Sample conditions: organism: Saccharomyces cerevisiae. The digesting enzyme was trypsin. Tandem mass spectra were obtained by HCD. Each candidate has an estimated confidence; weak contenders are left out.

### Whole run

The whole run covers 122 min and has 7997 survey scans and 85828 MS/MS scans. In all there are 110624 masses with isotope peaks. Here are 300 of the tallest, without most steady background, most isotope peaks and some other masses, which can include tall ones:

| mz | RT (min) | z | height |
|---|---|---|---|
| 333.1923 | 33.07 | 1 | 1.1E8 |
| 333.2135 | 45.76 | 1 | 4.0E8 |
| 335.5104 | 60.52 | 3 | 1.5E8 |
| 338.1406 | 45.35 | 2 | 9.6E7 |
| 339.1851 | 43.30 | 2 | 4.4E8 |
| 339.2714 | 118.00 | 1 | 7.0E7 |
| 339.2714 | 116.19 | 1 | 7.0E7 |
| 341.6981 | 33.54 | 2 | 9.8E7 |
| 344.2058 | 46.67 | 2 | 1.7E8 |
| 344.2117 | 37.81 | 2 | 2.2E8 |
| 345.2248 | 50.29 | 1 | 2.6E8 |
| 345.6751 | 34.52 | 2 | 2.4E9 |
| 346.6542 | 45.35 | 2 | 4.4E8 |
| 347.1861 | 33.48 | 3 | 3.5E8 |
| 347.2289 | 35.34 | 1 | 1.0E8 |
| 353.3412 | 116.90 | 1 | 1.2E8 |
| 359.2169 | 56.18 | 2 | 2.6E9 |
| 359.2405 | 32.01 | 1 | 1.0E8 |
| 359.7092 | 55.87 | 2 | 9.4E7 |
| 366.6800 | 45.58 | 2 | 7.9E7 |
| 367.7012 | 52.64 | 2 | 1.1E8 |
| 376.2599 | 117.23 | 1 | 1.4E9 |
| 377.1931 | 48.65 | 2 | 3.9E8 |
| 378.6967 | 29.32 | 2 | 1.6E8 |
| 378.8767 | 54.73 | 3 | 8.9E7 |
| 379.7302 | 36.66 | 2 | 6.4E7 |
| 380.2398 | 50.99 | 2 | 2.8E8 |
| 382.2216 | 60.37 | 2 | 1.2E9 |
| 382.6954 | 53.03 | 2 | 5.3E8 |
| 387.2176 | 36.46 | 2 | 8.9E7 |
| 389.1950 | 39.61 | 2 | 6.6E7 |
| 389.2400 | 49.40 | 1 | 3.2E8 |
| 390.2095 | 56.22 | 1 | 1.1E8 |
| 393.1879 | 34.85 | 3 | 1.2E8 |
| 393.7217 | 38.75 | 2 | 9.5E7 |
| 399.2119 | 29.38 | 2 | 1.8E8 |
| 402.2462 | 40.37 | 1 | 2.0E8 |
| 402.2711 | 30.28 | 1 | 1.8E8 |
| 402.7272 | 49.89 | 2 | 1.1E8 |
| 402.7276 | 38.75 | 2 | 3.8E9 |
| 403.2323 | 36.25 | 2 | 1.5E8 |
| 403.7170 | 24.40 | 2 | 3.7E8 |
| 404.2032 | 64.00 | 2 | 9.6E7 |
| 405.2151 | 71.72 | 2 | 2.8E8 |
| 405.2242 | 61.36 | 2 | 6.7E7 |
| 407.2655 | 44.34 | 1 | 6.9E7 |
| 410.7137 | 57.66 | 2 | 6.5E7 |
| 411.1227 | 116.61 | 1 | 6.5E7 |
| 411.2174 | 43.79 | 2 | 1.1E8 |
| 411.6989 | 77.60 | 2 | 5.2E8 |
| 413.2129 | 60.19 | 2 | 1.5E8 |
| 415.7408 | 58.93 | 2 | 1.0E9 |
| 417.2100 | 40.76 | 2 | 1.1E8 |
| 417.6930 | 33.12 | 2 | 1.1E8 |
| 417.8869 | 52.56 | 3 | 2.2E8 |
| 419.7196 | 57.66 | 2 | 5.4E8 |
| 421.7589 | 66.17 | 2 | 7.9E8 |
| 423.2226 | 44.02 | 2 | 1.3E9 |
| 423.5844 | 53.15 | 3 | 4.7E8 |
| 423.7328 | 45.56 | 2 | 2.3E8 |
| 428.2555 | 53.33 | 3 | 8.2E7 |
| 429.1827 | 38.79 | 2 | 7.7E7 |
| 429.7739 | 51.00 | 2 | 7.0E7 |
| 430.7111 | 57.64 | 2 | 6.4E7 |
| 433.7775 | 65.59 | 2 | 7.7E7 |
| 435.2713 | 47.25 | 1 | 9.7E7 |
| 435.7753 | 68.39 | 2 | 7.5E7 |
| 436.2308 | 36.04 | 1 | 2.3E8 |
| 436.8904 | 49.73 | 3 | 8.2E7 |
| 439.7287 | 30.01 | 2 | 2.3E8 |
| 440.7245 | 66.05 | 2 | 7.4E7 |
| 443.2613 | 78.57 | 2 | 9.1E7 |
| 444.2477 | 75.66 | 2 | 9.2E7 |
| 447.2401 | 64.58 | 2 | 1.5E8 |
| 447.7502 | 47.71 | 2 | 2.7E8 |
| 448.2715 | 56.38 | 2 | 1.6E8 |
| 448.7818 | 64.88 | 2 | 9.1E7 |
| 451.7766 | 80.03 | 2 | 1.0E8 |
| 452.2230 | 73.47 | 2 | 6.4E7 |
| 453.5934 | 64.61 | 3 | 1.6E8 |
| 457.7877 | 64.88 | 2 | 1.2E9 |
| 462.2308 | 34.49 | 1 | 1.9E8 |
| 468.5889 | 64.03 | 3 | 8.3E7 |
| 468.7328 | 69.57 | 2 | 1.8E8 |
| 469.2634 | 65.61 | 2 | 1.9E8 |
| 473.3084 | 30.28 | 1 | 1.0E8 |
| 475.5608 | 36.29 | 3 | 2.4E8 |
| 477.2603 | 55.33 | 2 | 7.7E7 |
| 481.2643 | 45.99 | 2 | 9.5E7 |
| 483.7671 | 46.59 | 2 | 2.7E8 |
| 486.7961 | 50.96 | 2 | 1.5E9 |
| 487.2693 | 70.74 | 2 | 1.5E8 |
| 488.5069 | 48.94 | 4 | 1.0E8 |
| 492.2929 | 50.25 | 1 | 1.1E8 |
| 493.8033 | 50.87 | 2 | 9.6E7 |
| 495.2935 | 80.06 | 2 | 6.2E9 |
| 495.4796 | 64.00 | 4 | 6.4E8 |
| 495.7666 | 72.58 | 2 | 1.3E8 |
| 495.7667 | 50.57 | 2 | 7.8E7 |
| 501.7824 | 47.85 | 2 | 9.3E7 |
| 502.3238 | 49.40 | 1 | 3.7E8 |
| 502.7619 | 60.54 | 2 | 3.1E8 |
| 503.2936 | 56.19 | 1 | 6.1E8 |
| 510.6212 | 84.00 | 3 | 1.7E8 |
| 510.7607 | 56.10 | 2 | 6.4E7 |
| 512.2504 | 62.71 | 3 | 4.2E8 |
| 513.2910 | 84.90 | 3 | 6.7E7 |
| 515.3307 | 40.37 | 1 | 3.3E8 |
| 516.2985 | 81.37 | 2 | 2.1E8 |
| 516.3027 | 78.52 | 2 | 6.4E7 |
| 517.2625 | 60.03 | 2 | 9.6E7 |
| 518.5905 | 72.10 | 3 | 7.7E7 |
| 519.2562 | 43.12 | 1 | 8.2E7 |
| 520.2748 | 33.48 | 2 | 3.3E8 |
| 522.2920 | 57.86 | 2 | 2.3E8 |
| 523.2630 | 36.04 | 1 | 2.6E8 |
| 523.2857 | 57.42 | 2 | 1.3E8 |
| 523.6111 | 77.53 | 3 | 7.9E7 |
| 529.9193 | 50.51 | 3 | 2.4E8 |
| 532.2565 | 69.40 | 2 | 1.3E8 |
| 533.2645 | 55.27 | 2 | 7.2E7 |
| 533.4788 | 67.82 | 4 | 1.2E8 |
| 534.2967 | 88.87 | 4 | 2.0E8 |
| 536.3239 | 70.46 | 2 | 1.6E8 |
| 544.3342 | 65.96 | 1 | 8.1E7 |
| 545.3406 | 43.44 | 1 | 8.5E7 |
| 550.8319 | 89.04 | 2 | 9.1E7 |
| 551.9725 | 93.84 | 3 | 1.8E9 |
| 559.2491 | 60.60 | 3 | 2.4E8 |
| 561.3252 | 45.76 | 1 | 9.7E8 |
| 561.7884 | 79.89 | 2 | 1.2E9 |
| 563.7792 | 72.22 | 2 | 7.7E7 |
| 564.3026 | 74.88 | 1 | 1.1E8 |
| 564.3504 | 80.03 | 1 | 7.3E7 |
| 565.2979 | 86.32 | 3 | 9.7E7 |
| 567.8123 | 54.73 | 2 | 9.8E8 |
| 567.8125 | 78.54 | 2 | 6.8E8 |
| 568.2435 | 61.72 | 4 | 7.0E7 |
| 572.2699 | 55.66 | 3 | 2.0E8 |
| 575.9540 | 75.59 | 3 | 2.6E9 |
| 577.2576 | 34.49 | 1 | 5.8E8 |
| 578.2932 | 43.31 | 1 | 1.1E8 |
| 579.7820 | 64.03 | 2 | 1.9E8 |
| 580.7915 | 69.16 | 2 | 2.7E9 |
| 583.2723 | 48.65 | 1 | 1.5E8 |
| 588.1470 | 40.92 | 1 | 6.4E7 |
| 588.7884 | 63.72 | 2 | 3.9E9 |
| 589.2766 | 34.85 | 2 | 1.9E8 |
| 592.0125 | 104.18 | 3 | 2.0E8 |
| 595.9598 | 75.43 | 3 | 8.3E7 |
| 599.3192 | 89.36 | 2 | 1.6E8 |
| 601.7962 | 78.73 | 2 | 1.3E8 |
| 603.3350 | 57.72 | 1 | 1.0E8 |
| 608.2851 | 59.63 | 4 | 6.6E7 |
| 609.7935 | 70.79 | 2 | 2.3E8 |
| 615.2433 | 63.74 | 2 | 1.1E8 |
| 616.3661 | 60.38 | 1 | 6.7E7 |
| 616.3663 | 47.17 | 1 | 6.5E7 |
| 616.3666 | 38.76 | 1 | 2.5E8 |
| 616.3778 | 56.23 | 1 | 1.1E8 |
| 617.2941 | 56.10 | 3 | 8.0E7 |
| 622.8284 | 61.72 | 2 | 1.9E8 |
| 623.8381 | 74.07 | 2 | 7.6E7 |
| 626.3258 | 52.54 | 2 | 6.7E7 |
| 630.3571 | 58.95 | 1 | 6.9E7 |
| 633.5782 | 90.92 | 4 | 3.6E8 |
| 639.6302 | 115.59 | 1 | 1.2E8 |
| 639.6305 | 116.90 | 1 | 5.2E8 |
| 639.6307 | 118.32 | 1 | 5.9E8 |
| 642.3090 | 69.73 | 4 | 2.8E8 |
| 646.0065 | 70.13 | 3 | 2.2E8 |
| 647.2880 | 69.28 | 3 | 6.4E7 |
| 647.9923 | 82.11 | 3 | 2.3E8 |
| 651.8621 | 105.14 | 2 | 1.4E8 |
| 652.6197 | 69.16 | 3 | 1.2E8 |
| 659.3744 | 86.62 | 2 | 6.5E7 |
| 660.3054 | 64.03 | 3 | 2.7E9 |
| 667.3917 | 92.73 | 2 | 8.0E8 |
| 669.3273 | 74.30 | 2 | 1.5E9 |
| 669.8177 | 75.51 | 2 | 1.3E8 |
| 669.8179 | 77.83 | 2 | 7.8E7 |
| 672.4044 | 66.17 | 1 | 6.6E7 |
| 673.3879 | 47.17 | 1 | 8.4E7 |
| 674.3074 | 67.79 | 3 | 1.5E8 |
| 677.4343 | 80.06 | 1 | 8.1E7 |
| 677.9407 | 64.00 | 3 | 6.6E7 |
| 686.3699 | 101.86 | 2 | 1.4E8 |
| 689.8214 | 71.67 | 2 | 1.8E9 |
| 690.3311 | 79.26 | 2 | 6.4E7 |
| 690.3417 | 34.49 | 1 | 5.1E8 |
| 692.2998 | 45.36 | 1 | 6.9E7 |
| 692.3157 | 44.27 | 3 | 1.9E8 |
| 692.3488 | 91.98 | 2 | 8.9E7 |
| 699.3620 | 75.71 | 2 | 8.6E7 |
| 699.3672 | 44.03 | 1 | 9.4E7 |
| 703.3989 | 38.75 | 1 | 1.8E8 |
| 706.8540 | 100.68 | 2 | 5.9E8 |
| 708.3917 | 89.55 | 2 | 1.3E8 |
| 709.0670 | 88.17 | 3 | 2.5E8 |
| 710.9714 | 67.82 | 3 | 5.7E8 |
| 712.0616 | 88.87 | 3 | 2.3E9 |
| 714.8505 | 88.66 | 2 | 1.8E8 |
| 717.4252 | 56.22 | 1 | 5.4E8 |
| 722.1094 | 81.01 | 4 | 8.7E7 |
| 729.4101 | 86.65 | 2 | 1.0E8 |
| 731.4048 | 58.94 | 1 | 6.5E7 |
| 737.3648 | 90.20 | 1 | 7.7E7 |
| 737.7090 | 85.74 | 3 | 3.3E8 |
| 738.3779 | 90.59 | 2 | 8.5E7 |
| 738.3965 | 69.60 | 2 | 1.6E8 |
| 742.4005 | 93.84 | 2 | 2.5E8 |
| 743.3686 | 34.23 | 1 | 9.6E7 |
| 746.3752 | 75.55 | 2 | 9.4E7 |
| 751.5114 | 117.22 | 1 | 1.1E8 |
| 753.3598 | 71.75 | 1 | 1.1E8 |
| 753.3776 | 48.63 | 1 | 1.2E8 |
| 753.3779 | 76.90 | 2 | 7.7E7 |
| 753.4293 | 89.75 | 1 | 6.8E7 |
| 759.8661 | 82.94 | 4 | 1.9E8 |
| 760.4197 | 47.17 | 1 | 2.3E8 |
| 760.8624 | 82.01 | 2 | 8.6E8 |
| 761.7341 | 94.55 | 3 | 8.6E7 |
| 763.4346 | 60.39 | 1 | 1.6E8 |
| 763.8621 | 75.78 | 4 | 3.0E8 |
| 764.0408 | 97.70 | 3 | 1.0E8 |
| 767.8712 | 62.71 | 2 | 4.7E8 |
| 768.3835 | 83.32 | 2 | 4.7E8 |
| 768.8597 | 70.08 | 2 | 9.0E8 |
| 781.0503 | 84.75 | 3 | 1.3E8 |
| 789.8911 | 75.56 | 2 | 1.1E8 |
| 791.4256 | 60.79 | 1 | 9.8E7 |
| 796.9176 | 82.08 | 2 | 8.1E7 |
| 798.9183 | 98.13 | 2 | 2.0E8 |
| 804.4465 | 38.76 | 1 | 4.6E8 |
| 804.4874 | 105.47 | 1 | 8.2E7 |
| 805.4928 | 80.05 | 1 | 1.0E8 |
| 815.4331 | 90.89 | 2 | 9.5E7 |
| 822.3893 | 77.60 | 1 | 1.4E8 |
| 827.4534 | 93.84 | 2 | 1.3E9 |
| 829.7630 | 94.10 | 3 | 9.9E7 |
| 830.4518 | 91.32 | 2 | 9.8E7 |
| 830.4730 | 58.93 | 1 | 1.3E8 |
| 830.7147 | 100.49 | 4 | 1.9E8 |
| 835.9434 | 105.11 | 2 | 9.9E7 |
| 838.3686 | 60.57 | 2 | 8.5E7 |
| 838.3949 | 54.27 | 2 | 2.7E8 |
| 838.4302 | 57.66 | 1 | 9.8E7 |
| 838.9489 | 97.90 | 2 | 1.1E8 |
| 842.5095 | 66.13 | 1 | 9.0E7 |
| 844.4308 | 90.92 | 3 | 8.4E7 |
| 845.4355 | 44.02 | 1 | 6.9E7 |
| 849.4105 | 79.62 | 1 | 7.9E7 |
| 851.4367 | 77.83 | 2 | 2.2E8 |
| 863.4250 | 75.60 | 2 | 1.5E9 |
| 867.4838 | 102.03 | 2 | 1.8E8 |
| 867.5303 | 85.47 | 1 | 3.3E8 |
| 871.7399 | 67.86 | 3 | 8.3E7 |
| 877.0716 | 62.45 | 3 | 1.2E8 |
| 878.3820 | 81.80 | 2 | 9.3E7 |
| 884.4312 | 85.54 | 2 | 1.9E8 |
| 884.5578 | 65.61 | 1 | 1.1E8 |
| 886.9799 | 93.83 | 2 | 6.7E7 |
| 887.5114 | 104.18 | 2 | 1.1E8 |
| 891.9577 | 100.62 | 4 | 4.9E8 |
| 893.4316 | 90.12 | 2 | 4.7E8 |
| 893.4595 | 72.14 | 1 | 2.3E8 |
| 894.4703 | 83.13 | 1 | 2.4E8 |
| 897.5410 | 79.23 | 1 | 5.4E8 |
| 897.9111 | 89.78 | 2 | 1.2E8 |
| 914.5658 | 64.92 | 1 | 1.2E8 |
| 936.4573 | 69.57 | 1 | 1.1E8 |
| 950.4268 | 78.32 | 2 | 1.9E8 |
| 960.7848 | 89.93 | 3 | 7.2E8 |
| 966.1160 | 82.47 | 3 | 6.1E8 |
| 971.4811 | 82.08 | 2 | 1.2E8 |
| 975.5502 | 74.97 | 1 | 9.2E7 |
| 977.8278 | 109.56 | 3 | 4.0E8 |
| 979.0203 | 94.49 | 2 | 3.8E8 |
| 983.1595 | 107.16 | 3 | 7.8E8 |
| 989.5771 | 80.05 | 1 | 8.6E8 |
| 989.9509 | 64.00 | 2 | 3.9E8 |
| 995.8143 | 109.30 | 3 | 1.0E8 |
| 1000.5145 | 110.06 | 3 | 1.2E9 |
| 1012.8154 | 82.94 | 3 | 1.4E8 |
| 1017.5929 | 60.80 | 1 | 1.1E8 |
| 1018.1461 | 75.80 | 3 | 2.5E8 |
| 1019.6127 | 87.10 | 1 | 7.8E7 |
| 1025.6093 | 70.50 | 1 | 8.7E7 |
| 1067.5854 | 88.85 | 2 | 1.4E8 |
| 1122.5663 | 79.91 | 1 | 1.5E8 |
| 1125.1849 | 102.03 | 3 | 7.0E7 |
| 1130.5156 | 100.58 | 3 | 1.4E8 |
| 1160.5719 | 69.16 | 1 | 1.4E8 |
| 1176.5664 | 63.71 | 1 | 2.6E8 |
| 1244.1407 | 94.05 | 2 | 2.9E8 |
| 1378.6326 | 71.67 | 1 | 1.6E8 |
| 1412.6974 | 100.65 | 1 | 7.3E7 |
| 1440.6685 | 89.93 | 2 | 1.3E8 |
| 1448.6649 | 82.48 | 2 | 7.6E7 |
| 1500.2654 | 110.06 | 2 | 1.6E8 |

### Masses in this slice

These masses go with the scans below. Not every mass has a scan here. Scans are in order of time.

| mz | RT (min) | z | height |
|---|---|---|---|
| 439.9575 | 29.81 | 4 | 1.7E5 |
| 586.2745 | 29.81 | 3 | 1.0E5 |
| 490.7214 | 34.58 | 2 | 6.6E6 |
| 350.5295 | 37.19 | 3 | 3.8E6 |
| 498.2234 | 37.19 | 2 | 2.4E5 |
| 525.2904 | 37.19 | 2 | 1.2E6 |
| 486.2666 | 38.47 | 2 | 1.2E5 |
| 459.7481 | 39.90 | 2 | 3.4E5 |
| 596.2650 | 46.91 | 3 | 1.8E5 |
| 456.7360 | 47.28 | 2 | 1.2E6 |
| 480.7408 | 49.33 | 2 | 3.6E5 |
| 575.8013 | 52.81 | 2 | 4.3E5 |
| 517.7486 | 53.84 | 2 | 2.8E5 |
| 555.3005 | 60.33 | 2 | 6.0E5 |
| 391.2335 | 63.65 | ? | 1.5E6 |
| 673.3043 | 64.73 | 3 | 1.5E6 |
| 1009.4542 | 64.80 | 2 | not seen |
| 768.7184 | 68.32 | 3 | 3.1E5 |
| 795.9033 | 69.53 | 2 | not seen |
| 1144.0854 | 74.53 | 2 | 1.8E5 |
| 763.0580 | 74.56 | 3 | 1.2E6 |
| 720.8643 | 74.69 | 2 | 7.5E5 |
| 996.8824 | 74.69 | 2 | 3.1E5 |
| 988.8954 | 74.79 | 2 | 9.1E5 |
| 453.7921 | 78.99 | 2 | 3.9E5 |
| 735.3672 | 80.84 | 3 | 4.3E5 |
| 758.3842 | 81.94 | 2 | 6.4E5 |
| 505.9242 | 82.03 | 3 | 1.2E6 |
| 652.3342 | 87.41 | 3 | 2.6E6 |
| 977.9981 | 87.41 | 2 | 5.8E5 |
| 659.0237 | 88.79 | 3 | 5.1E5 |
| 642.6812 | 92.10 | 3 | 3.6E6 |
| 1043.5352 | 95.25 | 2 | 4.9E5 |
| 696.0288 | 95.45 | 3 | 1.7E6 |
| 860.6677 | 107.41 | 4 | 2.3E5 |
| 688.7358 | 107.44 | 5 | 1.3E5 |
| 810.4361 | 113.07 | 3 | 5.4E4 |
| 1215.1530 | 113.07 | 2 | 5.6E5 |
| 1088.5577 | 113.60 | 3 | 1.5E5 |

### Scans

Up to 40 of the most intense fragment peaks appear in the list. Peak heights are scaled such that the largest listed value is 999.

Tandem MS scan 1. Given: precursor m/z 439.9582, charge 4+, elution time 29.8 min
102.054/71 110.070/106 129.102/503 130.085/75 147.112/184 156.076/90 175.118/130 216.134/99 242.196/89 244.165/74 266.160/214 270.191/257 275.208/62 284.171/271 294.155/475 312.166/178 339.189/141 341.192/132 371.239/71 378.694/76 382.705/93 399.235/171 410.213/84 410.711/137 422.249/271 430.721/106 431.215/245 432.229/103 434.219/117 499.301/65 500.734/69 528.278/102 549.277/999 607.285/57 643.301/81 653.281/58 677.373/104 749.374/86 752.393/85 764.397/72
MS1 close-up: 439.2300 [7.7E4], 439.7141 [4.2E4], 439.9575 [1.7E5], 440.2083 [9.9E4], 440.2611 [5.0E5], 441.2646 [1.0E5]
Peak assignments:
m/z 147.112: y1
m/z 275.208: y2
m/z 499.301: y4
m/z 500.734: y8^2+
m/z 270.191: b2
m/z 399.235: b3
m/z 528.278: b4
m/z 643.301: b5
m/z 129.102: y1-H2O
m/z 130.085: y1-NH3
m/z 434.219: y7-H2O^2+
m/z 242.196: a2
m/z 371.239: a3
m/z 102.054: immonium E
m/z 110.070: immonium H
Top candidate: RLEEDNDEEQSHKK
Conf.: confident
Other contenders: none in contention

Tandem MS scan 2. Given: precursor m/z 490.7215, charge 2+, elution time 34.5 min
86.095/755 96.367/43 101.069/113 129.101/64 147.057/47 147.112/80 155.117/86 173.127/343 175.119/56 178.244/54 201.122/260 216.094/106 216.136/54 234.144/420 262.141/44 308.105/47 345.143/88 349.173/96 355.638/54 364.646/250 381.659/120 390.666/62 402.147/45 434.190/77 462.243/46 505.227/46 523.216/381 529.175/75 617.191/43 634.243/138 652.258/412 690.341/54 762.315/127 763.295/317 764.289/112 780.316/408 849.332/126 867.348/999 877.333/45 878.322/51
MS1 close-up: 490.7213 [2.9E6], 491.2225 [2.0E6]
Peak assignments:
m/z 147.112: y1
m/z 234.144: y2
m/z 349.173: y3
m/z 523.216: y4
m/z 652.258: y5
m/z 780.316: y6
m/z 390.666: y6^2+
m/z 867.348: y7
m/z 201.122: b2
m/z 129.101: y1-H2O
m/z 216.136: y2-H2O
m/z 634.243: y5-H2O
m/z 763.295: y6-NH3
m/z 381.659: y6-H2O^2+
m/z 849.332: y7-H2O
m/z 173.127: a2
m/z 86.095: immonium L/I
m/z 101.069: immonium Q
Top candidate: LSQEC[+71.0371]DSK
Conf.: probable
Other contenders: none in contention

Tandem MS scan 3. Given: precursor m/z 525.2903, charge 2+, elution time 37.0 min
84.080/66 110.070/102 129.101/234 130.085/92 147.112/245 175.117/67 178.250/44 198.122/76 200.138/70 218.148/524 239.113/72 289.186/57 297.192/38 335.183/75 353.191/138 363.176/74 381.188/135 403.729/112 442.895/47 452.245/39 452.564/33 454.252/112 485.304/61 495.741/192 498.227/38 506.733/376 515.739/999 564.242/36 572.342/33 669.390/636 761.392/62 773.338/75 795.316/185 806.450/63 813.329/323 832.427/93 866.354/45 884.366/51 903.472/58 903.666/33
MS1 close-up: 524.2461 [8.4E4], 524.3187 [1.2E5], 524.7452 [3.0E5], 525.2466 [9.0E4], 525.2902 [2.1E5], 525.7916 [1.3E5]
Peak assignments:
m/z 147.112: y1
m/z 218.148: y2
m/z 289.186: y3
m/z 485.304: y5
m/z 572.342: y6
m/z 669.390: y7
m/z 806.450: y8
m/z 403.729: y8^2+
m/z 454.252: y9^2+
m/z 381.188: b4
m/z 761.392: b8
m/z 832.427: b9
m/z 903.472: b10
m/z 129.101: y1-H2O
m/z 130.085: y1-NH3
m/z 200.138: y2-H2O
m/z 363.176: b4-H2O
m/z 353.191: a4
m/z 239.113: internal TH
m/z 84.080: immonium K-NH3
m/z 110.070: immonium H
Top candidate: AATHPSPVAAK
Conf.: confident
Other contenders: none in contention

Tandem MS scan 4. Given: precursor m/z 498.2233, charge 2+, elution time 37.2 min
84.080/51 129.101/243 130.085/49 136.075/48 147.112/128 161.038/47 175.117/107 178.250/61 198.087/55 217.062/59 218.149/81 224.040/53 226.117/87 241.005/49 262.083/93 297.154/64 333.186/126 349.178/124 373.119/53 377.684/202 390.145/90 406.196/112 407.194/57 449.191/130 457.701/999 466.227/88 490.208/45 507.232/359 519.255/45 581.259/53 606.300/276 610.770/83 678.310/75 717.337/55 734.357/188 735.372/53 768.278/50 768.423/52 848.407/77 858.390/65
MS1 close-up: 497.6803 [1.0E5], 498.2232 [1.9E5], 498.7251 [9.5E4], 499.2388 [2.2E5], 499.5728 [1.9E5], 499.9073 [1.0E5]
Peak assignments:
m/z 175.117: y1
m/z 333.186: y3
m/z 507.232: y4
m/z 606.300: y5
m/z 734.357: y6
m/z 848.407: y7
m/z 262.083: b2
m/z 390.145: b3
m/z 490.208: y4-NH3
m/z 717.337: y6-NH3
m/z 198.087: b2-CH4SO
m/z 373.119: b3-NH3
Top candidate: M[+15.9949]NQVC[+71.0371]GTR
Conf.: probable
Other contenders: none in contention

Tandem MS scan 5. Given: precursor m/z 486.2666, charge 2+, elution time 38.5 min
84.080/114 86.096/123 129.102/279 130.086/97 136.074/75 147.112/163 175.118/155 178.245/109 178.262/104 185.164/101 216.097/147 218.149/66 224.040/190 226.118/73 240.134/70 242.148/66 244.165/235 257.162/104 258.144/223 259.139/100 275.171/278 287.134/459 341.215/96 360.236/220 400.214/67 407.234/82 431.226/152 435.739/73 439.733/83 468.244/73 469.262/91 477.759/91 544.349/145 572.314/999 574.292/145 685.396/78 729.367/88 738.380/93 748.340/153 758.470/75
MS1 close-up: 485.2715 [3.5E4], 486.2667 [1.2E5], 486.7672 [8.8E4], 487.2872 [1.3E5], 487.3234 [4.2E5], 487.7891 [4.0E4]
Peak assignments:
m/z 175.118: y1
m/z 360.236: y3
m/z 572.314: y5
m/z 685.396: y6
m/z 407.234: y8^2+
m/z 435.739: y9^2+
m/z 216.097: b3
m/z 287.134: b4
m/z 400.214: b5
m/z 259.139: a4
m/z 242.148: internal GAI
m/z 84.080: immonium K-NH3
m/z 86.096: immonium L/I
Top candidate: TGGAIPDKGR
Conf.: confident
Other contenders: none in contention

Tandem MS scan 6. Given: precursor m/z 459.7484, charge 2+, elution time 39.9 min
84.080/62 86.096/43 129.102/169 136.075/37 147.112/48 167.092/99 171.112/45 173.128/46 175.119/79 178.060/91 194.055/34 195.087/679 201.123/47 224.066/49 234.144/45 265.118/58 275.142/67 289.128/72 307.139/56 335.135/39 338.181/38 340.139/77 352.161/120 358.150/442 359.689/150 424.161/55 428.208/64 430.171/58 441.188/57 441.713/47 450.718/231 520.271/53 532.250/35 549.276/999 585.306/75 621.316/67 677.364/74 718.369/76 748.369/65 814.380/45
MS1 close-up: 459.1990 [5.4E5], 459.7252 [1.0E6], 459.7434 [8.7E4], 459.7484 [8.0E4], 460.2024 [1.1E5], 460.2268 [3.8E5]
Peak assignments:
m/z 147.112: y1
m/z 520.271: y5
m/z 621.316: y6
m/z 718.369: y7
m/z 359.689: y7^2+
m/z 201.123: b2
m/z 129.102: y1-H2O
m/z 173.128: a2
m/z 84.080: immonium K-NH3
m/z 86.096: immonium L/I
Top candidate: ISPTSANTK
Conf.: probable
Other contenders: none in contention

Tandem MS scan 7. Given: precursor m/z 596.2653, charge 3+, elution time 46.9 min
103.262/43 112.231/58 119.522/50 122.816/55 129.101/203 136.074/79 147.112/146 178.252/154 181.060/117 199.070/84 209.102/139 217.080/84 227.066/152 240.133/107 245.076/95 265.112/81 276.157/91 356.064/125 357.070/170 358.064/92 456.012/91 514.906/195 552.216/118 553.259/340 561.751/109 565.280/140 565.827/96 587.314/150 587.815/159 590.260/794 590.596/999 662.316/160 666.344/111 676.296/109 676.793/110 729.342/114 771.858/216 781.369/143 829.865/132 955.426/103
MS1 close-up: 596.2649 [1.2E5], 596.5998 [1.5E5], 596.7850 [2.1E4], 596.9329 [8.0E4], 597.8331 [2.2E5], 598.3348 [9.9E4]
Peak assignments:
m/z 147.112: y1
m/z 276.157: y2
m/z 553.259: y4
m/z 666.344: y5
m/z 781.369: y6
m/z 955.426: y7
m/z 771.858: y12^2+
m/z 514.906: y12^3+
m/z 245.076: b2
m/z 129.101: y1-H2O
m/z 662.316: y10-NH3^2+
m/z 227.066: b2-H2O
m/z 552.216: b9-H2O^2+
m/z 217.080: a2
m/z 590.260: p-H2O^3+
m/z 590.596: p-NH3^3+
m/z 136.074: immonium Y
Top candidate: EDSDEKKC[+71.0371]DIYNEK
Conf.: probable
Other contenders: none in contention

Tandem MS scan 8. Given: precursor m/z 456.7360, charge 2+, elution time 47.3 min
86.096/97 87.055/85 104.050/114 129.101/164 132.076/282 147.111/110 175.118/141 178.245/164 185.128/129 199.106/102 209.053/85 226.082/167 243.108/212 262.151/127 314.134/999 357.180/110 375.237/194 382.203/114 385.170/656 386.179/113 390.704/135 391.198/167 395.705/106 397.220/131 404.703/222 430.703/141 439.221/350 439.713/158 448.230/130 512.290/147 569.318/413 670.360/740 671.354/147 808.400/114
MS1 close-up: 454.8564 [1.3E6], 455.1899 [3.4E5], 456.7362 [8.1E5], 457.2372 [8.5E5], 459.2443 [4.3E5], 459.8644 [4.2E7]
Peak assignments:
m/z 175.118: y1
m/z 262.151: y2
m/z 375.237: y3
m/z 512.290: y4
m/z 569.318: y5
m/z 670.360: y6
m/z 243.108: b2
m/z 390.704: y7-H2O^2+
m/z 391.198: y7-NH3^2+
m/z 226.082: b2-NH3
m/z 87.055: a1
m/z 448.230: p-NH3^2+
m/z 86.096: immonium L/I
Top candidate: NQTGHISR
Conf.: confident
Other contenders: none in contention

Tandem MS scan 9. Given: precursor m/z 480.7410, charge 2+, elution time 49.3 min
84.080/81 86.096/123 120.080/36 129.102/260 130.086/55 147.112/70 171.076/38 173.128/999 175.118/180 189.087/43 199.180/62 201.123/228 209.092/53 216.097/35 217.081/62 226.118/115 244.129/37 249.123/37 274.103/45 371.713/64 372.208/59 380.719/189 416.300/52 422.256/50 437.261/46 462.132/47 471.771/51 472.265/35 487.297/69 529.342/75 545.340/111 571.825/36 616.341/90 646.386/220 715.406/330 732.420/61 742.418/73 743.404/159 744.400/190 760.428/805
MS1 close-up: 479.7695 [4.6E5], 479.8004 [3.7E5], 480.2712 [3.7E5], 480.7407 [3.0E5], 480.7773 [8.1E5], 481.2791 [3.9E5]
Peak assignments:
m/z 175.118: y1
m/z 487.297: y4
m/z 616.341: y5
m/z 744.400: y7
m/z 217.081: b2
m/z 274.103: b3
m/z 189.087: a2
m/z 86.096: immonium L/I
Top candidate: TDGAEALQR
Conf.: probable
Other contenders: none in contention

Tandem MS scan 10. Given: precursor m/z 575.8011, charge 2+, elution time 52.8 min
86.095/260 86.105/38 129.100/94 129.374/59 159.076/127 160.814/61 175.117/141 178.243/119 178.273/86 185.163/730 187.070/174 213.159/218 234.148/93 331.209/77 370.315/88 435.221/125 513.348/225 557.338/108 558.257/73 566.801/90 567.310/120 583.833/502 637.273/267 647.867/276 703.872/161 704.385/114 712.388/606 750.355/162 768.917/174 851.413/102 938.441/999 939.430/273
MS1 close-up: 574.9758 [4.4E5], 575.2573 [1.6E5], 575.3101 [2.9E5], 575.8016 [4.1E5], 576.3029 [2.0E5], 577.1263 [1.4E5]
Peak assignments:
m/z 234.148: y2
m/z 435.221: y5
m/z 637.273: y7
m/z 750.355: y8
m/z 851.413: y9
m/z 938.441: y10
m/z 213.159: b2
m/z 185.163: a2
m/z 566.801: p-H2O^2+
m/z 86.095: immonium L/I
Top candidate: LVSTISDGSGSK
Conf.: confident
Other contenders: none in contention

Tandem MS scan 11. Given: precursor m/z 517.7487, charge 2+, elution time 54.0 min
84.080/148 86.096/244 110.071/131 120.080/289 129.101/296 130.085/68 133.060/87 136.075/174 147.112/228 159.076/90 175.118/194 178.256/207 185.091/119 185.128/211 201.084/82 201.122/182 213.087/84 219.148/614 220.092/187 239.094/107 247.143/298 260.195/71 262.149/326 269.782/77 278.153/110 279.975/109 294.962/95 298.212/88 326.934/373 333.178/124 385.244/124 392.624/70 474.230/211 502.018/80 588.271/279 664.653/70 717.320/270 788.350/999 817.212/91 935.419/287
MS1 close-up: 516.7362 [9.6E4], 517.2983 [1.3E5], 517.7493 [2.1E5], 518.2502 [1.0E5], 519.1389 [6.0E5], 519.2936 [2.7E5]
Peak assignments:
m/z 175.118: y1
m/z 262.149: y2
m/z 474.230: y4
m/z 588.271: y5
m/z 717.320: y6
m/z 788.350: y7
m/z 935.419: y8
m/z 247.143: b2
m/z 219.148: a2
m/z 185.091: internal PN[Deamidated]-CO
m/z 201.084: internal AE
m/z 213.087: internal PN[Deamidated]
m/z 120.080: immonium F
Top candidate: VFAENPN[Deamidated]SR
Conf.: confident
Other contenders: none in contention

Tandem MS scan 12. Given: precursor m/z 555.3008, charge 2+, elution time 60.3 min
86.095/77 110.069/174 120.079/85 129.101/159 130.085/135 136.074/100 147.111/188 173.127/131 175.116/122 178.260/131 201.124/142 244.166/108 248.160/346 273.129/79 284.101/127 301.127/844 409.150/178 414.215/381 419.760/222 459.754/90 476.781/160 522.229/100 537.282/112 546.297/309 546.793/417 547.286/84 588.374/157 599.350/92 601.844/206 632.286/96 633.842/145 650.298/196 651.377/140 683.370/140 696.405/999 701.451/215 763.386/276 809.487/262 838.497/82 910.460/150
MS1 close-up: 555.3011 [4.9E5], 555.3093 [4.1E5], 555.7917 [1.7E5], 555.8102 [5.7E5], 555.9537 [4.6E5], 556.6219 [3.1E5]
Peak assignments:
m/z 147.111: y1
m/z 248.160: y2
m/z 588.374: y5
m/z 701.451: y6
m/z 419.760: y7^2+
m/z 476.781: y8^2+
m/z 409.150: b3
m/z 522.229: b4
m/z 650.298: b5
m/z 763.386: b6
m/z 129.101: y1-H2O
m/z 130.085: y1-NH3
m/z 632.286: b5-H2O
m/z 546.297: p-H2O^2+
m/z 546.793: p-NH3^2+
m/z 86.095: immonium L/I
m/z 110.069: immonium H
Top candidate: [Acetyl]-DNHIQIVTK
Conf.: probable
Other contenders: none in contention

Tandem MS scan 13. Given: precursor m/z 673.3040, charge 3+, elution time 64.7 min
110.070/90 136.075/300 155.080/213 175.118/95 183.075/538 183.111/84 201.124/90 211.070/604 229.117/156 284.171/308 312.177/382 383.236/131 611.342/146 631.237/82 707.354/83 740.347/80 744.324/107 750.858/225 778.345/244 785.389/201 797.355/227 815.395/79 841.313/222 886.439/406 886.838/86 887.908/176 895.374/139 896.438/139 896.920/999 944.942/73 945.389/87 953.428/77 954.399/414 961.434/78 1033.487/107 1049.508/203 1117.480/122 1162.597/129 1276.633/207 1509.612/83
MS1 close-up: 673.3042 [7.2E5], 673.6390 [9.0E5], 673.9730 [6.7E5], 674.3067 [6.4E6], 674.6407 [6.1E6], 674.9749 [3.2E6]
Peak assignments:
m/z 175.118: y1
m/z 312.177: y2
m/z 740.347: y6
m/z 797.355: y7
m/z 896.438: y8
m/z 1033.487: y9
m/z 778.345: y14^2+
m/z 229.117: b2
m/z 201.124: a2
m/z 110.070: immonium H
m/z 136.075: immonium Y
Top candidate: IDSFGTSNYHVGESPDHR
Conf.: probable
Other contenders: none in contention

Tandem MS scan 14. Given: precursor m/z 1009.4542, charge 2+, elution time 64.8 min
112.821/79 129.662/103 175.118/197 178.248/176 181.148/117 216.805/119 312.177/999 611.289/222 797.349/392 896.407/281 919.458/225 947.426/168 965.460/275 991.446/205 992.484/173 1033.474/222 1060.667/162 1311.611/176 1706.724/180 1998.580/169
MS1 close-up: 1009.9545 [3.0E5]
The same neutral mass as scan 13, in a different charge state and at about the same time. Shared peaks include scan 13's y1, y2, y7 and y9.
Peak assignments:
m/z 175.118: y1
m/z 312.177: y2
m/z 611.289: y5
m/z 797.349: y7
m/z 896.407: y8
m/z 1033.474: y9
m/z 1706.724: b16
Top candidate: IDSFGTSNYHVGESPDHR
Conf.: probable
Other contenders: none in contention

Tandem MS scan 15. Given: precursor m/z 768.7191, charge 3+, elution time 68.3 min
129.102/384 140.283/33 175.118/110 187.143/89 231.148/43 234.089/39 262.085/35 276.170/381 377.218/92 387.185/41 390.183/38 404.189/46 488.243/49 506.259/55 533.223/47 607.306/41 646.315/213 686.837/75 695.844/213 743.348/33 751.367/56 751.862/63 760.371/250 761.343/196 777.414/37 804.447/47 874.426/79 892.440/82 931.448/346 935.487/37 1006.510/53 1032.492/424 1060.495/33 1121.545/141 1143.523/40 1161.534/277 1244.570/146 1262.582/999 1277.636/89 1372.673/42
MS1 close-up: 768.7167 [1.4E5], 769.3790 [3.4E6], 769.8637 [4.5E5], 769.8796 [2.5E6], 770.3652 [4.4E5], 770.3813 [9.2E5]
Peak assignments:
m/z 1060.495: y9
m/z 1372.673: y12
m/z 686.837: y12^2+
m/z 751.367: y13^2+
m/z 129.102: y1-H2O
m/z 387.185: y3-H2O
m/z 187.143: a2
m/z 751.862: y13^2+ isotope
Top candidate: TLQM[Oxidation]LTVEPSKNNQIAN[Deamidated]EEK
Conf.: unlikely
Other contenders: TLQM[Oxidation]LTVEPSKN[Deamidated]NQIANEEK, unlikely; TLQM[Oxidation]LTVEPSKNN[Deamidated]QIANEEK, unlikely
Positional isomers that this scan does not fully resolve.

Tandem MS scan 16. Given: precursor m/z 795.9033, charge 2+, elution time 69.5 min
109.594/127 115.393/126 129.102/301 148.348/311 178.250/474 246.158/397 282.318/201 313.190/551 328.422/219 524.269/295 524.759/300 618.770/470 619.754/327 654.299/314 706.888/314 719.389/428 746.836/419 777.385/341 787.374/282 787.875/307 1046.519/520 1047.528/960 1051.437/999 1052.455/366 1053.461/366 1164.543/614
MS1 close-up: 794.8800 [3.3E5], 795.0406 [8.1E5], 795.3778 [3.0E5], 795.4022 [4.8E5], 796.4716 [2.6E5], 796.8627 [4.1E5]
Peak assignments:
m/z 246.158: y2
m/z 1051.437: y9
m/z 1164.543: y10
m/z 313.190: b3
Top candidate: ALQLISC[+71.0371]DADKDAR at M+1
Conf.: possible
Other contenders: none in contention

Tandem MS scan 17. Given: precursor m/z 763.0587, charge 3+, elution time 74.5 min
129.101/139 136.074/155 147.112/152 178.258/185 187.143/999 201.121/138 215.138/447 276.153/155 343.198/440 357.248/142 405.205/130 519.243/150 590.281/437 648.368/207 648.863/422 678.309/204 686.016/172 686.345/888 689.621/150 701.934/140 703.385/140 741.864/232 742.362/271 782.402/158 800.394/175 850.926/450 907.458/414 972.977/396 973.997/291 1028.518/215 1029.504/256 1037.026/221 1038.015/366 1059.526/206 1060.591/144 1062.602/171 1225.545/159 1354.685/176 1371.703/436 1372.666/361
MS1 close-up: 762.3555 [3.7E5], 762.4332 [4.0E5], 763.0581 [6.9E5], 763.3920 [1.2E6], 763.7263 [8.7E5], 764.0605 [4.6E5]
Peak assignments:
m/z 147.112: y1
m/z 276.153: y2
m/z 405.205: y3
m/z 519.243: y4
m/z 590.281: y5
m/z 1059.526: y9
m/z 1371.703: y12
m/z 686.345: y12^2+
m/z 800.394: y14^2+
m/z 850.926: y15^2+
m/z 907.458: y16^2+
m/z 972.977: y17^2+
m/z 1037.026: y18^2+
m/z 215.138: b2
m/z 343.198: b3
m/z 129.101: y1-H2O
m/z 1354.685: y12-NH3
m/z 741.864: y13-H2O^2+
m/z 742.362: y13-NH3^2+
m/z 1028.518: y18-NH3^2+
m/z 187.143: a2
Top candidate: TLQMLTVEPSKNNQIANEEK
Conf.: confident
Other contenders: none in contention

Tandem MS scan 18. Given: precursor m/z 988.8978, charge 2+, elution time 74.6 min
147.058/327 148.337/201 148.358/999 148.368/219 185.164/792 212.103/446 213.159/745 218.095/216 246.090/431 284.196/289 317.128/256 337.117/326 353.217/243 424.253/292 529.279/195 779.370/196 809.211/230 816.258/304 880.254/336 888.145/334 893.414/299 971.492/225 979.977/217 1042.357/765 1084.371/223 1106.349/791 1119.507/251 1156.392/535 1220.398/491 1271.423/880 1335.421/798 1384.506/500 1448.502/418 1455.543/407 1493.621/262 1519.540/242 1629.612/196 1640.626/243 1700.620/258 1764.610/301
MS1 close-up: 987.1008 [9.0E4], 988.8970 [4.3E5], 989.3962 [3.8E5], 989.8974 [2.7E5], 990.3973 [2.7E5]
Peak assignments:
m/z 337.117: y3
m/z 809.211: y6
m/z 880.254: y7
m/z 1106.349: y9
m/z 1220.398: y10
m/z 1335.421: y11
m/z 1448.502: y12
m/z 1519.540: y13
m/z 1764.610: y15
m/z 213.159: b2
m/z 284.196: b3
m/z 529.279: b5
m/z 1493.621: b13
m/z 816.258: y7-CH4SO
m/z 1042.357: y9-CH4SO
m/z 1156.392: y10-CH4SO
m/z 1271.423: y11-CH4SO
m/z 1384.506: y12-CH4SO
m/z 1455.543: y13-CH4SO
m/z 1700.620: y15-CH4SO
m/z 185.164: a2
m/z 317.128: internal AC[+71.0371]A
Top candidate: VIAC[Propionamide]AIDNPEAC[Propionamide]EM[Oxidation]C[Propionamide]SG plus a sodium ion in place of a proton (+21.982 Da), site not determined
Conf.: possible
Other contenders: none in contention

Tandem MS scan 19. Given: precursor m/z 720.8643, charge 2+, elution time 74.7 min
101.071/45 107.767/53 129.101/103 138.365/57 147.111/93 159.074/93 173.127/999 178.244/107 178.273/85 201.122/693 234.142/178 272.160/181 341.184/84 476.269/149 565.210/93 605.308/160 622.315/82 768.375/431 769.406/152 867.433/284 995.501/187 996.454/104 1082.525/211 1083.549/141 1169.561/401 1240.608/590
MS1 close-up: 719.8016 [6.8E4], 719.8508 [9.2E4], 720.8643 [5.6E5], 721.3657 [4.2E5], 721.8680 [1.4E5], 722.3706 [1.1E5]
Peak assignments:
m/z 147.111: y1
m/z 234.142: y2
m/z 476.269: y4
m/z 605.308: y5
m/z 768.375: y6
m/z 867.433: y7
m/z 995.501: y8
m/z 1082.525: y9
m/z 1169.561: y10
m/z 1240.608: y11
m/z 201.122: b2
m/z 272.160: b3
m/z 129.101: y1-H2O
m/z 341.184: b4-H2O
m/z 173.127: a2
m/z 159.074: internal AS
m/z 101.071: immonium Q
Top candidate: SIASSQVYELESK
Conf.: confident
Other contenders: none in contention

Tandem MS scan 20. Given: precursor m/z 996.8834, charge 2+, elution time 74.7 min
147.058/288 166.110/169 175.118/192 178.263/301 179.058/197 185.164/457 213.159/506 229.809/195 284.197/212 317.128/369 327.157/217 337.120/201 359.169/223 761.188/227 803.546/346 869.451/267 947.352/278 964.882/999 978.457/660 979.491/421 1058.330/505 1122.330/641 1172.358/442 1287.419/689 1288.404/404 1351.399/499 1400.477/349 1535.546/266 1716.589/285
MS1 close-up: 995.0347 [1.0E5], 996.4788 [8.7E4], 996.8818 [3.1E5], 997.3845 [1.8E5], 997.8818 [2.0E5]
Peak assignments:
m/z 337.120: y3
m/z 1122.330: y9
m/z 1351.399: y11
m/z 213.159: b2
m/z 284.197: b3
m/z 1058.330: y9-CH4SO
m/z 185.164: a2
m/z 964.882: p-CH4SO^2+
m/z 317.128: internal AC[+71.0371]A
Top candidate: VIAC[Propionamide]AIDNPEAC[Propionamide]EM[Oxidation]C[Propionamide]SG with a potassium ion in place of a proton (+37.956 Da) (unlocalised)
Conf.: possible
Other contenders: none in contention

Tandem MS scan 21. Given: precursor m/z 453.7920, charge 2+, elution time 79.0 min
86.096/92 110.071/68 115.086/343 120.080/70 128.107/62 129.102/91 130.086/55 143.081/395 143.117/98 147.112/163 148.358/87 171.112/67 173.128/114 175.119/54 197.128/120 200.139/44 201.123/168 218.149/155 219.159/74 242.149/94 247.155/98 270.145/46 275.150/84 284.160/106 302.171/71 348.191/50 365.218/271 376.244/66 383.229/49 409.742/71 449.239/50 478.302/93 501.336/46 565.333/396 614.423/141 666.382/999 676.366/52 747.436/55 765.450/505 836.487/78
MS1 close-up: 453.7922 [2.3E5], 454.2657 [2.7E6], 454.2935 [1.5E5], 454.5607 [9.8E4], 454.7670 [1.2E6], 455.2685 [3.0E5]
Peak assignments:
m/z 147.112: y1
m/z 501.336: y5
m/z 614.423: y6
m/z 376.244: y7^2+
m/z 129.102: y1-H2O
m/z 130.086: y1-NH3
m/z 275.150: b2-H2O
m/z 128.107: a1
m/z 86.096: immonium L/I
m/z 110.071: immonium H
Top candidate: [Acetyl]-IHLIAAVK
Conf.: unlikely
Other contenders: [Acetyl]-IHLIAVAK, unlikely
The peaks leave doubt about the order of one residue pair.

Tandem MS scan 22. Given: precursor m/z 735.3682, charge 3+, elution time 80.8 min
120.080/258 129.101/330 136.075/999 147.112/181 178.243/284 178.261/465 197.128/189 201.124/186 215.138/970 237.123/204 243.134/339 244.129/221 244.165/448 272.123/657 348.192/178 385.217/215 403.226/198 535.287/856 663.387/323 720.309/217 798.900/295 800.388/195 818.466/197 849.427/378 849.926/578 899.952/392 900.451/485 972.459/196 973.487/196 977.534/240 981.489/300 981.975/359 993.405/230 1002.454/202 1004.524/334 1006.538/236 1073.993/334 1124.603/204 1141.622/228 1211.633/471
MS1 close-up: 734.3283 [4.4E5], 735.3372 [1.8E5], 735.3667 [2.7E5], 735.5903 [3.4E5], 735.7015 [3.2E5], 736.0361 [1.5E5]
Peak assignments:
m/z 147.112: y1
m/z 535.287: y5
m/z 663.387: y6
m/z 977.534: y9
m/z 1124.603: y10
m/z 1211.633: y11
m/z 798.900: y15^2+
m/z 849.427: y16^2+
m/z 899.952: y17^2+
m/z 981.489: y18^2+
m/z 243.134: b2
m/z 129.101: y1-H2O
m/z 215.138: a2
m/z 244.129: internal GVS
m/z 272.123: internal DGV
m/z 120.080: immonium F
m/z 136.075: immonium Y
m/z 849.926: y16^2+ isotope
m/z 900.451: y17^2+ isotope
Top candidate: EIYTTNDGVSFSQVKPSFGK
Conf.: confident
Other contenders: none in contention

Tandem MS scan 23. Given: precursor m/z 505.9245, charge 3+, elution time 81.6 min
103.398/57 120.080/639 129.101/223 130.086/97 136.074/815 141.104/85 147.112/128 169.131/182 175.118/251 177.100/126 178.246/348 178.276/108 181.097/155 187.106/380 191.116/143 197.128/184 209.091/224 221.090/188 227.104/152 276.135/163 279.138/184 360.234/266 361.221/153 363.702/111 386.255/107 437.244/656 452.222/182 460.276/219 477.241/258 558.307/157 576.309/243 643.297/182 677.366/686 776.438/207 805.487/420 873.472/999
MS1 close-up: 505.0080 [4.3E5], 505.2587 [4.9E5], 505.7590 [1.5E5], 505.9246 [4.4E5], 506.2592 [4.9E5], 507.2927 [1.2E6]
Peak assignments:
m/z 175.118: y1
m/z 360.234: y3
m/z 576.309: y5
m/z 677.366: y6
m/z 776.438: y7
m/z 873.472: y8
m/z 437.244: y8^2+
m/z 221.090: b2
m/z 643.297: b6
m/z 558.307: y5-H2O
m/z 169.131: internal PV-CO
m/z 197.128: internal PV
m/z 276.135: internal GFA
m/z 120.080: immonium F
m/z 136.074: immonium Y
Top candidate: YGFAGFPVTTDGKR
Conf.: confident
Other contenders: none in contention

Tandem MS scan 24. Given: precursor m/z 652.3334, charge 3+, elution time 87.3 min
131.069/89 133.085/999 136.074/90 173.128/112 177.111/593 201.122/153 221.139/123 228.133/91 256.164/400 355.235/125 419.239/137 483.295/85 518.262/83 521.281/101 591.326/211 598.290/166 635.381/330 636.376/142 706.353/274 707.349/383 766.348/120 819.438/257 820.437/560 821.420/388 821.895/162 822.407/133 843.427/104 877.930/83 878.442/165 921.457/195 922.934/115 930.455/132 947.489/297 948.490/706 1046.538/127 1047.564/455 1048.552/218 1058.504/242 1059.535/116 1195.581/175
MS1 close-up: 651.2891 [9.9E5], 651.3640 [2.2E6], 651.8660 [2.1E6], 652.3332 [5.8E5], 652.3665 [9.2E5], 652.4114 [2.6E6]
Peak assignments:
m/z 518.262: y5
m/z 843.427: y8
m/z 1058.504: y11
m/z 1195.581: y12
m/z 598.290: y12^2+
m/z 877.930: y17^2+
m/z 921.457: y18^2+
m/z 201.122: b2
m/z 521.281: b10^2+
m/z 173.128: a2
Top candidate: ISIFEAVHGSAPDIAGQDK
Conf.: probable
Other contenders: none in contention

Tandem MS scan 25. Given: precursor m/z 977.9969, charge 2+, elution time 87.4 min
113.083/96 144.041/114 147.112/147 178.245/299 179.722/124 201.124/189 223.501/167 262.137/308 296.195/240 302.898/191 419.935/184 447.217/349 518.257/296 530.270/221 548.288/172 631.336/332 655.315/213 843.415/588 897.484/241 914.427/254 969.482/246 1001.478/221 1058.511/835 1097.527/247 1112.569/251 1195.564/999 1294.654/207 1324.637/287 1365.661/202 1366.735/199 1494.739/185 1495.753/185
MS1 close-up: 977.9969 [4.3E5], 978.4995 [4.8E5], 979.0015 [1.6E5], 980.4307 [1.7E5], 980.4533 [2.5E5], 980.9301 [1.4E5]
The same neutral mass as scan 24, at another charge and at about the same time. Recurring here: scan 24's b2, y5, y8, y11 and y12.
Peak assignments:
m/z 147.112: y1
m/z 262.137: y2
m/z 447.217: y4
m/z 518.257: y5
m/z 631.336: y6
m/z 843.415: y8
m/z 1001.478: y10
m/z 1058.511: y11
m/z 1195.564: y12
m/z 1294.654: y13
m/z 1365.661: y14
m/z 1494.739: y15
m/z 201.124: b2
m/z 897.484: b8
m/z 1112.569: b11
m/z 1324.637: b13
m/z 296.195: b3-H2O
m/z 969.482: p-NH3^2+
m/z 1495.753: y15 isotope
Top candidate: ISIFEAVHGSAPDIAGQDK
Conf.: confident
Other contenders: none in contention

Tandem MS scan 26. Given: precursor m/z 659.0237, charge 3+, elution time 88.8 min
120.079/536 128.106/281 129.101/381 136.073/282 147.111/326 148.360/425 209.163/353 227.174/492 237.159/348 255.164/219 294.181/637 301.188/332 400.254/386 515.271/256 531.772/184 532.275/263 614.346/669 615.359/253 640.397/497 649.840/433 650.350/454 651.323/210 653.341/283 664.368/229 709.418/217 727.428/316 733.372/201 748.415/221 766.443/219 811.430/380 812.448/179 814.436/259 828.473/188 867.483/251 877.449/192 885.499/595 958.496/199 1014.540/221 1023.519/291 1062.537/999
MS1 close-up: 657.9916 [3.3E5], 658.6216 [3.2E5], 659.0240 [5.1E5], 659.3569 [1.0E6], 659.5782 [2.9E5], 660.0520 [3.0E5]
Peak assignments:
m/z 147.111: y1
m/z 301.188: y3
m/z 400.254: y4
m/z 515.271: y5
m/z 614.346: y6
m/z 727.428: y7
m/z 828.473: y8
m/z 885.499: y9
m/z 1014.540: y10
m/z 640.397: b6
m/z 814.436: b7
m/z 129.101: y1-H2O
m/z 709.418: y7-H2O
m/z 867.483: y9-H2O
m/z 653.341: p-NH3^3+
m/z 120.079: immonium F
Top candidate: KPLSTIC[+71.0371]FEGTIVDVGPK
Conf.: probable
Other contenders: none in contention

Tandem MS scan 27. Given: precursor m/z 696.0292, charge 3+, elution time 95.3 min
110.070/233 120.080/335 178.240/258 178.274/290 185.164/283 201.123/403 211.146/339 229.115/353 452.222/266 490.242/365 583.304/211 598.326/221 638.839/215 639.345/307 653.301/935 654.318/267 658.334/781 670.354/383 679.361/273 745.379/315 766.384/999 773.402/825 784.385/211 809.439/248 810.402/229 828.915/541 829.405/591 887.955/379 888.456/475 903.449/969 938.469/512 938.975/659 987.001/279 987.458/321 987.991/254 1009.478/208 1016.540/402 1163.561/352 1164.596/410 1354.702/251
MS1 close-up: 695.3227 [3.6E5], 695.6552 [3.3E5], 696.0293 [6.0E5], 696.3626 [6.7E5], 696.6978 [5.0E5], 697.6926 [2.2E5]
Peak assignments:
m/z 490.242: y4
m/z 653.301: y5
m/z 766.384: y6
m/z 903.449: y7
m/z 452.222: y7^2+
m/z 1016.540: y8
m/z 638.839: y10^2+
m/z 773.402: y13^2+
m/z 887.955: y15^2+
m/z 938.469: y16^2+
m/z 987.001: y17^2+
m/z 658.334: y17^3+
m/z 211.146: b2
m/z 598.326: b6
m/z 810.402: b8
m/z 828.915: y14-NH3^2+
m/z 110.070: immonium H
m/z 120.080: immonium F
m/z 639.345: y10^2+ isotope
m/z 888.456: y15^2+ isotope
m/z 938.975: y16^2+ isotope
Top candidate: IPTTQGPDIFLHLYSNNR
Conf.: confident
Other contenders: none in contention

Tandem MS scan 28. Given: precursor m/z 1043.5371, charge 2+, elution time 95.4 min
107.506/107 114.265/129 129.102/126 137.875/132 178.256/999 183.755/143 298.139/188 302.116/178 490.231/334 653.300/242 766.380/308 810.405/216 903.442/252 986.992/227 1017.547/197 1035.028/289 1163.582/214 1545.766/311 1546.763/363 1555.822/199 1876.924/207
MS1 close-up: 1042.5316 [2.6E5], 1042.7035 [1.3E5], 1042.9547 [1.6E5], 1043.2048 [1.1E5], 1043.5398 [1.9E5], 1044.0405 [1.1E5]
Same neutral mass as scan 27, in a different charge state and at about the same time. Recurring here: scan 27's b8, y4, y5, y6, y7 and y17^2+.
Peak assignments:
m/z 490.231: y4
m/z 653.300: y5
m/z 766.380: y6
m/z 903.442: y7
m/z 1163.582: y9
m/z 1545.766: y13
m/z 986.992: y17^2+
m/z 810.405: b8
m/z 1035.028: p-NH3^2+
m/z 1546.763: y13 isotope
Top candidate: IPTTQGPDIFLHLYSNNR
Conf.: probable
Other contenders: none in contention

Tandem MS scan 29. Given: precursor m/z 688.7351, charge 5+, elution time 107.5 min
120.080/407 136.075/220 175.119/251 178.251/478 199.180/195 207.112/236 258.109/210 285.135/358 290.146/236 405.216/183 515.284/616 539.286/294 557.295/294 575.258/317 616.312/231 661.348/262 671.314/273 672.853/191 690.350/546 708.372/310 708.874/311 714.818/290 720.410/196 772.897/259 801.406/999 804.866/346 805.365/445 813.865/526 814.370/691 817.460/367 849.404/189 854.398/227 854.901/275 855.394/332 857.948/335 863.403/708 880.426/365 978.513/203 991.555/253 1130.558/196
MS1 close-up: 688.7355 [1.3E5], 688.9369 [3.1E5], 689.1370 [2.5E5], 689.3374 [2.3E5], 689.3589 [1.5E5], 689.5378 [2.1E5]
Peak assignments:
m/z 175.119: y1
m/z 290.146: y2
m/z 880.426: y7
m/z 1130.558: y9
m/z 616.312: y10^2+
m/z 672.853: y11^2+
m/z 708.372: y12^2+
m/z 772.897: y13^2+
m/z 801.406: y14^2+
m/z 857.948: y15^2+
m/z 285.135: b2
m/z 714.818: b12^2+
m/z 813.865: b14^2+
m/z 863.403: b15^2+
m/z 804.866: b14-H2O^2+
m/z 805.365: b14-NH3^2+
m/z 854.398: b15-H2O^2+
m/z 854.901: b15-NH3^2+
m/z 258.109: internal GEA
m/z 120.080: immonium F
m/z 708.874: y12^2+ isotope
m/z 814.370: b14^2+ isotope
Top candidate: FHTENADDQDRVPTVIGEAITHINTLFDDR
Conf.: probable
Other contenders: none in contention

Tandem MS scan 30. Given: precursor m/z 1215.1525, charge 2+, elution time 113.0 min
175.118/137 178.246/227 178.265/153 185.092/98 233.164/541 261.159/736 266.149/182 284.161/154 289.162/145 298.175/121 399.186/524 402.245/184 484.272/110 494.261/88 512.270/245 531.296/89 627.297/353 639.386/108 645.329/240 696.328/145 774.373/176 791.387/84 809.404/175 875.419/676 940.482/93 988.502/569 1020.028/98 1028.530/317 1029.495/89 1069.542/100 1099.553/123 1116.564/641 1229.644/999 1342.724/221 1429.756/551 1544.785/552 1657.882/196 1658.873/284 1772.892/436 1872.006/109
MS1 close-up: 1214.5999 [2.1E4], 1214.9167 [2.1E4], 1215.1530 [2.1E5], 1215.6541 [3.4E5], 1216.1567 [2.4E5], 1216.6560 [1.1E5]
Peak assignments:
m/z 175.118: y1
m/z 289.162: y2
m/z 402.245: y3
m/z 645.329: y5
m/z 774.373: y6
m/z 875.419: y7
m/z 988.502: y8
m/z 1116.564: y9
m/z 1229.644: y10
m/z 1342.724: y11
m/z 1429.756: y12
m/z 1544.785: y13
m/z 1657.882: y14
m/z 1772.892: y15
m/z 1028.530: y18^2+
m/z 261.159: b2
m/z 1020.028: y18-NH3^2+
m/z 639.386: b6-H2O
m/z 1069.542: b10-H2O
m/z 233.164: a2
m/z 185.092: internal PS
m/z 266.149: internal PSV-H2O
m/z 284.161: internal PSV
m/z 298.175: internal LPS
m/z 399.186: internal PSVD
m/z 512.270: internal PSVDL
m/z 627.297: internal PSVDLD
m/z 1658.873: y14 isotope
Top candidate: LFLPSVDLDSILQLTENELNR
Conf.: confident
Other contenders: none in contention

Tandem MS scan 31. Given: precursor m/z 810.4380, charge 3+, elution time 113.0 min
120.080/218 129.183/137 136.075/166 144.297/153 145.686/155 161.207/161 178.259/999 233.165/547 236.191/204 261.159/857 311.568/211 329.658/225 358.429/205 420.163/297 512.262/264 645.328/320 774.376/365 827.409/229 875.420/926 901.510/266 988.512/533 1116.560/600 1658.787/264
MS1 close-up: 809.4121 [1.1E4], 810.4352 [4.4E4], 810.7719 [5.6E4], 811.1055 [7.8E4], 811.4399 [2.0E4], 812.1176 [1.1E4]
The same neutral mass as scan 30, at another charge and at about the same time. Recurring here: scan 30's b2, y5, y6, y7, y8 and y9.
Peak assignments:
m/z 645.328: y5
m/z 774.376: y6
m/z 875.420: y7
m/z 988.512: y8
m/z 1116.560: y9
m/z 261.159: b2
m/z 233.165: a2
m/z 120.080: immonium F
Top candidate: LFLPSVDLDSILQLTENELNR
Conf.: probable
Other contenders: none in contention

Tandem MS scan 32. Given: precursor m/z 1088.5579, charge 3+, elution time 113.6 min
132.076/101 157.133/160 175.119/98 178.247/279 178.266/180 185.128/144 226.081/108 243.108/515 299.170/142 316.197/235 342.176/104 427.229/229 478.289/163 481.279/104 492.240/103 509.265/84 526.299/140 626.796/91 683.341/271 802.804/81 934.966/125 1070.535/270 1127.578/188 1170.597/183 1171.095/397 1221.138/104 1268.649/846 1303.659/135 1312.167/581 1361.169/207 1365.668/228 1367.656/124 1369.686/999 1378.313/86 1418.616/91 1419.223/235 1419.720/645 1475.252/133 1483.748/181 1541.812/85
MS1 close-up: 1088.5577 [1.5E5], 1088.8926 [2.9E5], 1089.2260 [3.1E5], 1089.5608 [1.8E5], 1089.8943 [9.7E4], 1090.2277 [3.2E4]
Peak assignments:
m/z 175.119: y1
m/z 478.289: y3
m/z 626.796: y10^2+
m/z 1365.668: y11
m/z 683.341: y11^2+
m/z 934.966: y16^2+
m/z 1070.535: y19^2+
m/z 1170.597: y21^2+
m/z 1268.649: y23^2+
m/z 1312.167: y24^2+
m/z 1369.686: y25^2+
m/z 1419.223: y26^2+
m/z 185.128: b2
m/z 299.170: b3
m/z 427.229: b4
m/z 526.299: b5
m/z 1303.659: y24-NH3^2+
m/z 1361.169: y25-NH3^2+
m/z 509.265: b5-NH3
m/z 157.133: a2
m/z 243.108: internal NQ
m/z 342.176: internal NQV
m/z 1171.095: y21^2+ isotope
m/z 1419.720: y26^2+ isotope
Top candidate: ALNQVDSPVSITAVGFIADISNSLEEDFRR
Conf.: probable
Other contenders: none in contention

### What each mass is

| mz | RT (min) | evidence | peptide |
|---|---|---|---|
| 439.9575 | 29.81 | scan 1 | RLEEDNDEEQSHKK |
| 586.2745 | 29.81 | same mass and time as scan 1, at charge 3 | RLEEDNDEEQSHKK |
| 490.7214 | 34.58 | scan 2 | LSQEC[+71.0371]DSK |
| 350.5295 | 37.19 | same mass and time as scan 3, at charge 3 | AATHPSPVAAK |
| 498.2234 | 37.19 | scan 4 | M[+15.9949]NQVC[+71.0371]GTR |
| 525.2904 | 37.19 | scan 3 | AATHPSPVAAK |
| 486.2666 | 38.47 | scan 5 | TGGAIPDKGR |
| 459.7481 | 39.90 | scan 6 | ISPTSANTK |
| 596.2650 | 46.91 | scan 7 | EDSDEKKC[+71.0371]DIYNEK |
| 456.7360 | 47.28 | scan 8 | NQTGHISR |
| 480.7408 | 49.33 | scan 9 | TDGAEALQR |
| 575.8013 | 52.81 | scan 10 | LVSTISDGSGSK |
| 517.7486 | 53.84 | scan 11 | VFAENPN[Deamidated]SR |
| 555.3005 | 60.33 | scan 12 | [Acetyl]-DNHIQIVTK |
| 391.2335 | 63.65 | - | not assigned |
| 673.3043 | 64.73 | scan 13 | IDSFGTSNYHVGESPDHR |
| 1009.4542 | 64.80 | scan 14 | IDSFGTSNYHVGESPDHR |
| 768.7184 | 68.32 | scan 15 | TLQM[Oxidation]LTVEPSKNNQIAN[Deamidated]EEK (only a guess) |
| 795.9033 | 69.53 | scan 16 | ALQLISC[+71.0371]DADKDAR at M+1 (uncertain) |
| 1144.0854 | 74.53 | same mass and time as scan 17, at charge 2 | TLQMLTVEPSKNNQIANEEK |
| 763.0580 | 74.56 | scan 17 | TLQMLTVEPSKNNQIANEEK |
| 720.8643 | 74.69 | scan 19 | SIASSQVYELESK |
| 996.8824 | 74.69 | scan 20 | VIAC[Propionamide]AIDNPEAC[Propionamide]EM[Oxidation]C[Propionamide]SG and a potassium ion in place of a proton (+37.956 Da), position not fixed by the fragments (only a guess) |
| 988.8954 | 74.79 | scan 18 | VIAC[Propionamide]AIDNPEAC[Propionamide]EM[Oxidation]C[Propionamide]SG with a sodium ion in place of a proton (+21.982 Da) (unlocalised) (only a guess) |
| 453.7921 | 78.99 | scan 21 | [Acetyl]-IHLIAAVK (only a guess) |
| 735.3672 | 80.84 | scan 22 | EIYTTNDGVSFSQVKPSFGK |
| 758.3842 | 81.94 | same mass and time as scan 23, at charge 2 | YGFAGFPVTTDGKR |
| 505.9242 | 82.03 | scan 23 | YGFAGFPVTTDGKR |
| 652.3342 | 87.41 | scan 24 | ISIFEAVHGSAPDIAGQDK |
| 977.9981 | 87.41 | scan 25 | ISIFEAVHGSAPDIAGQDK |
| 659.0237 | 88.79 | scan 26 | KPLSTIC[+71.0371]FEGTIVDVGPK |
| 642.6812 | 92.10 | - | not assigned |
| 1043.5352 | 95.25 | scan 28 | IPTTQGPDIFLHLYSNNR |
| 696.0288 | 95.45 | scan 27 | IPTTQGPDIFLHLYSNNR |
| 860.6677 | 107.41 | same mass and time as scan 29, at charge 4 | FHTENADDQDRVPTVIGEAITHINTLFDDR |
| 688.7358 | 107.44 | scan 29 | FHTENADDQDRVPTVIGEAITHINTLFDDR |
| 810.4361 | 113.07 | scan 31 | LFLPSVDLDSILQLTENELNR |
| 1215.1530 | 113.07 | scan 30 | LFLPSVDLDSILQLTENELNR |
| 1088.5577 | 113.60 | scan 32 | ALNQVDSPVSITAVGFIADISNSLEEDFRR |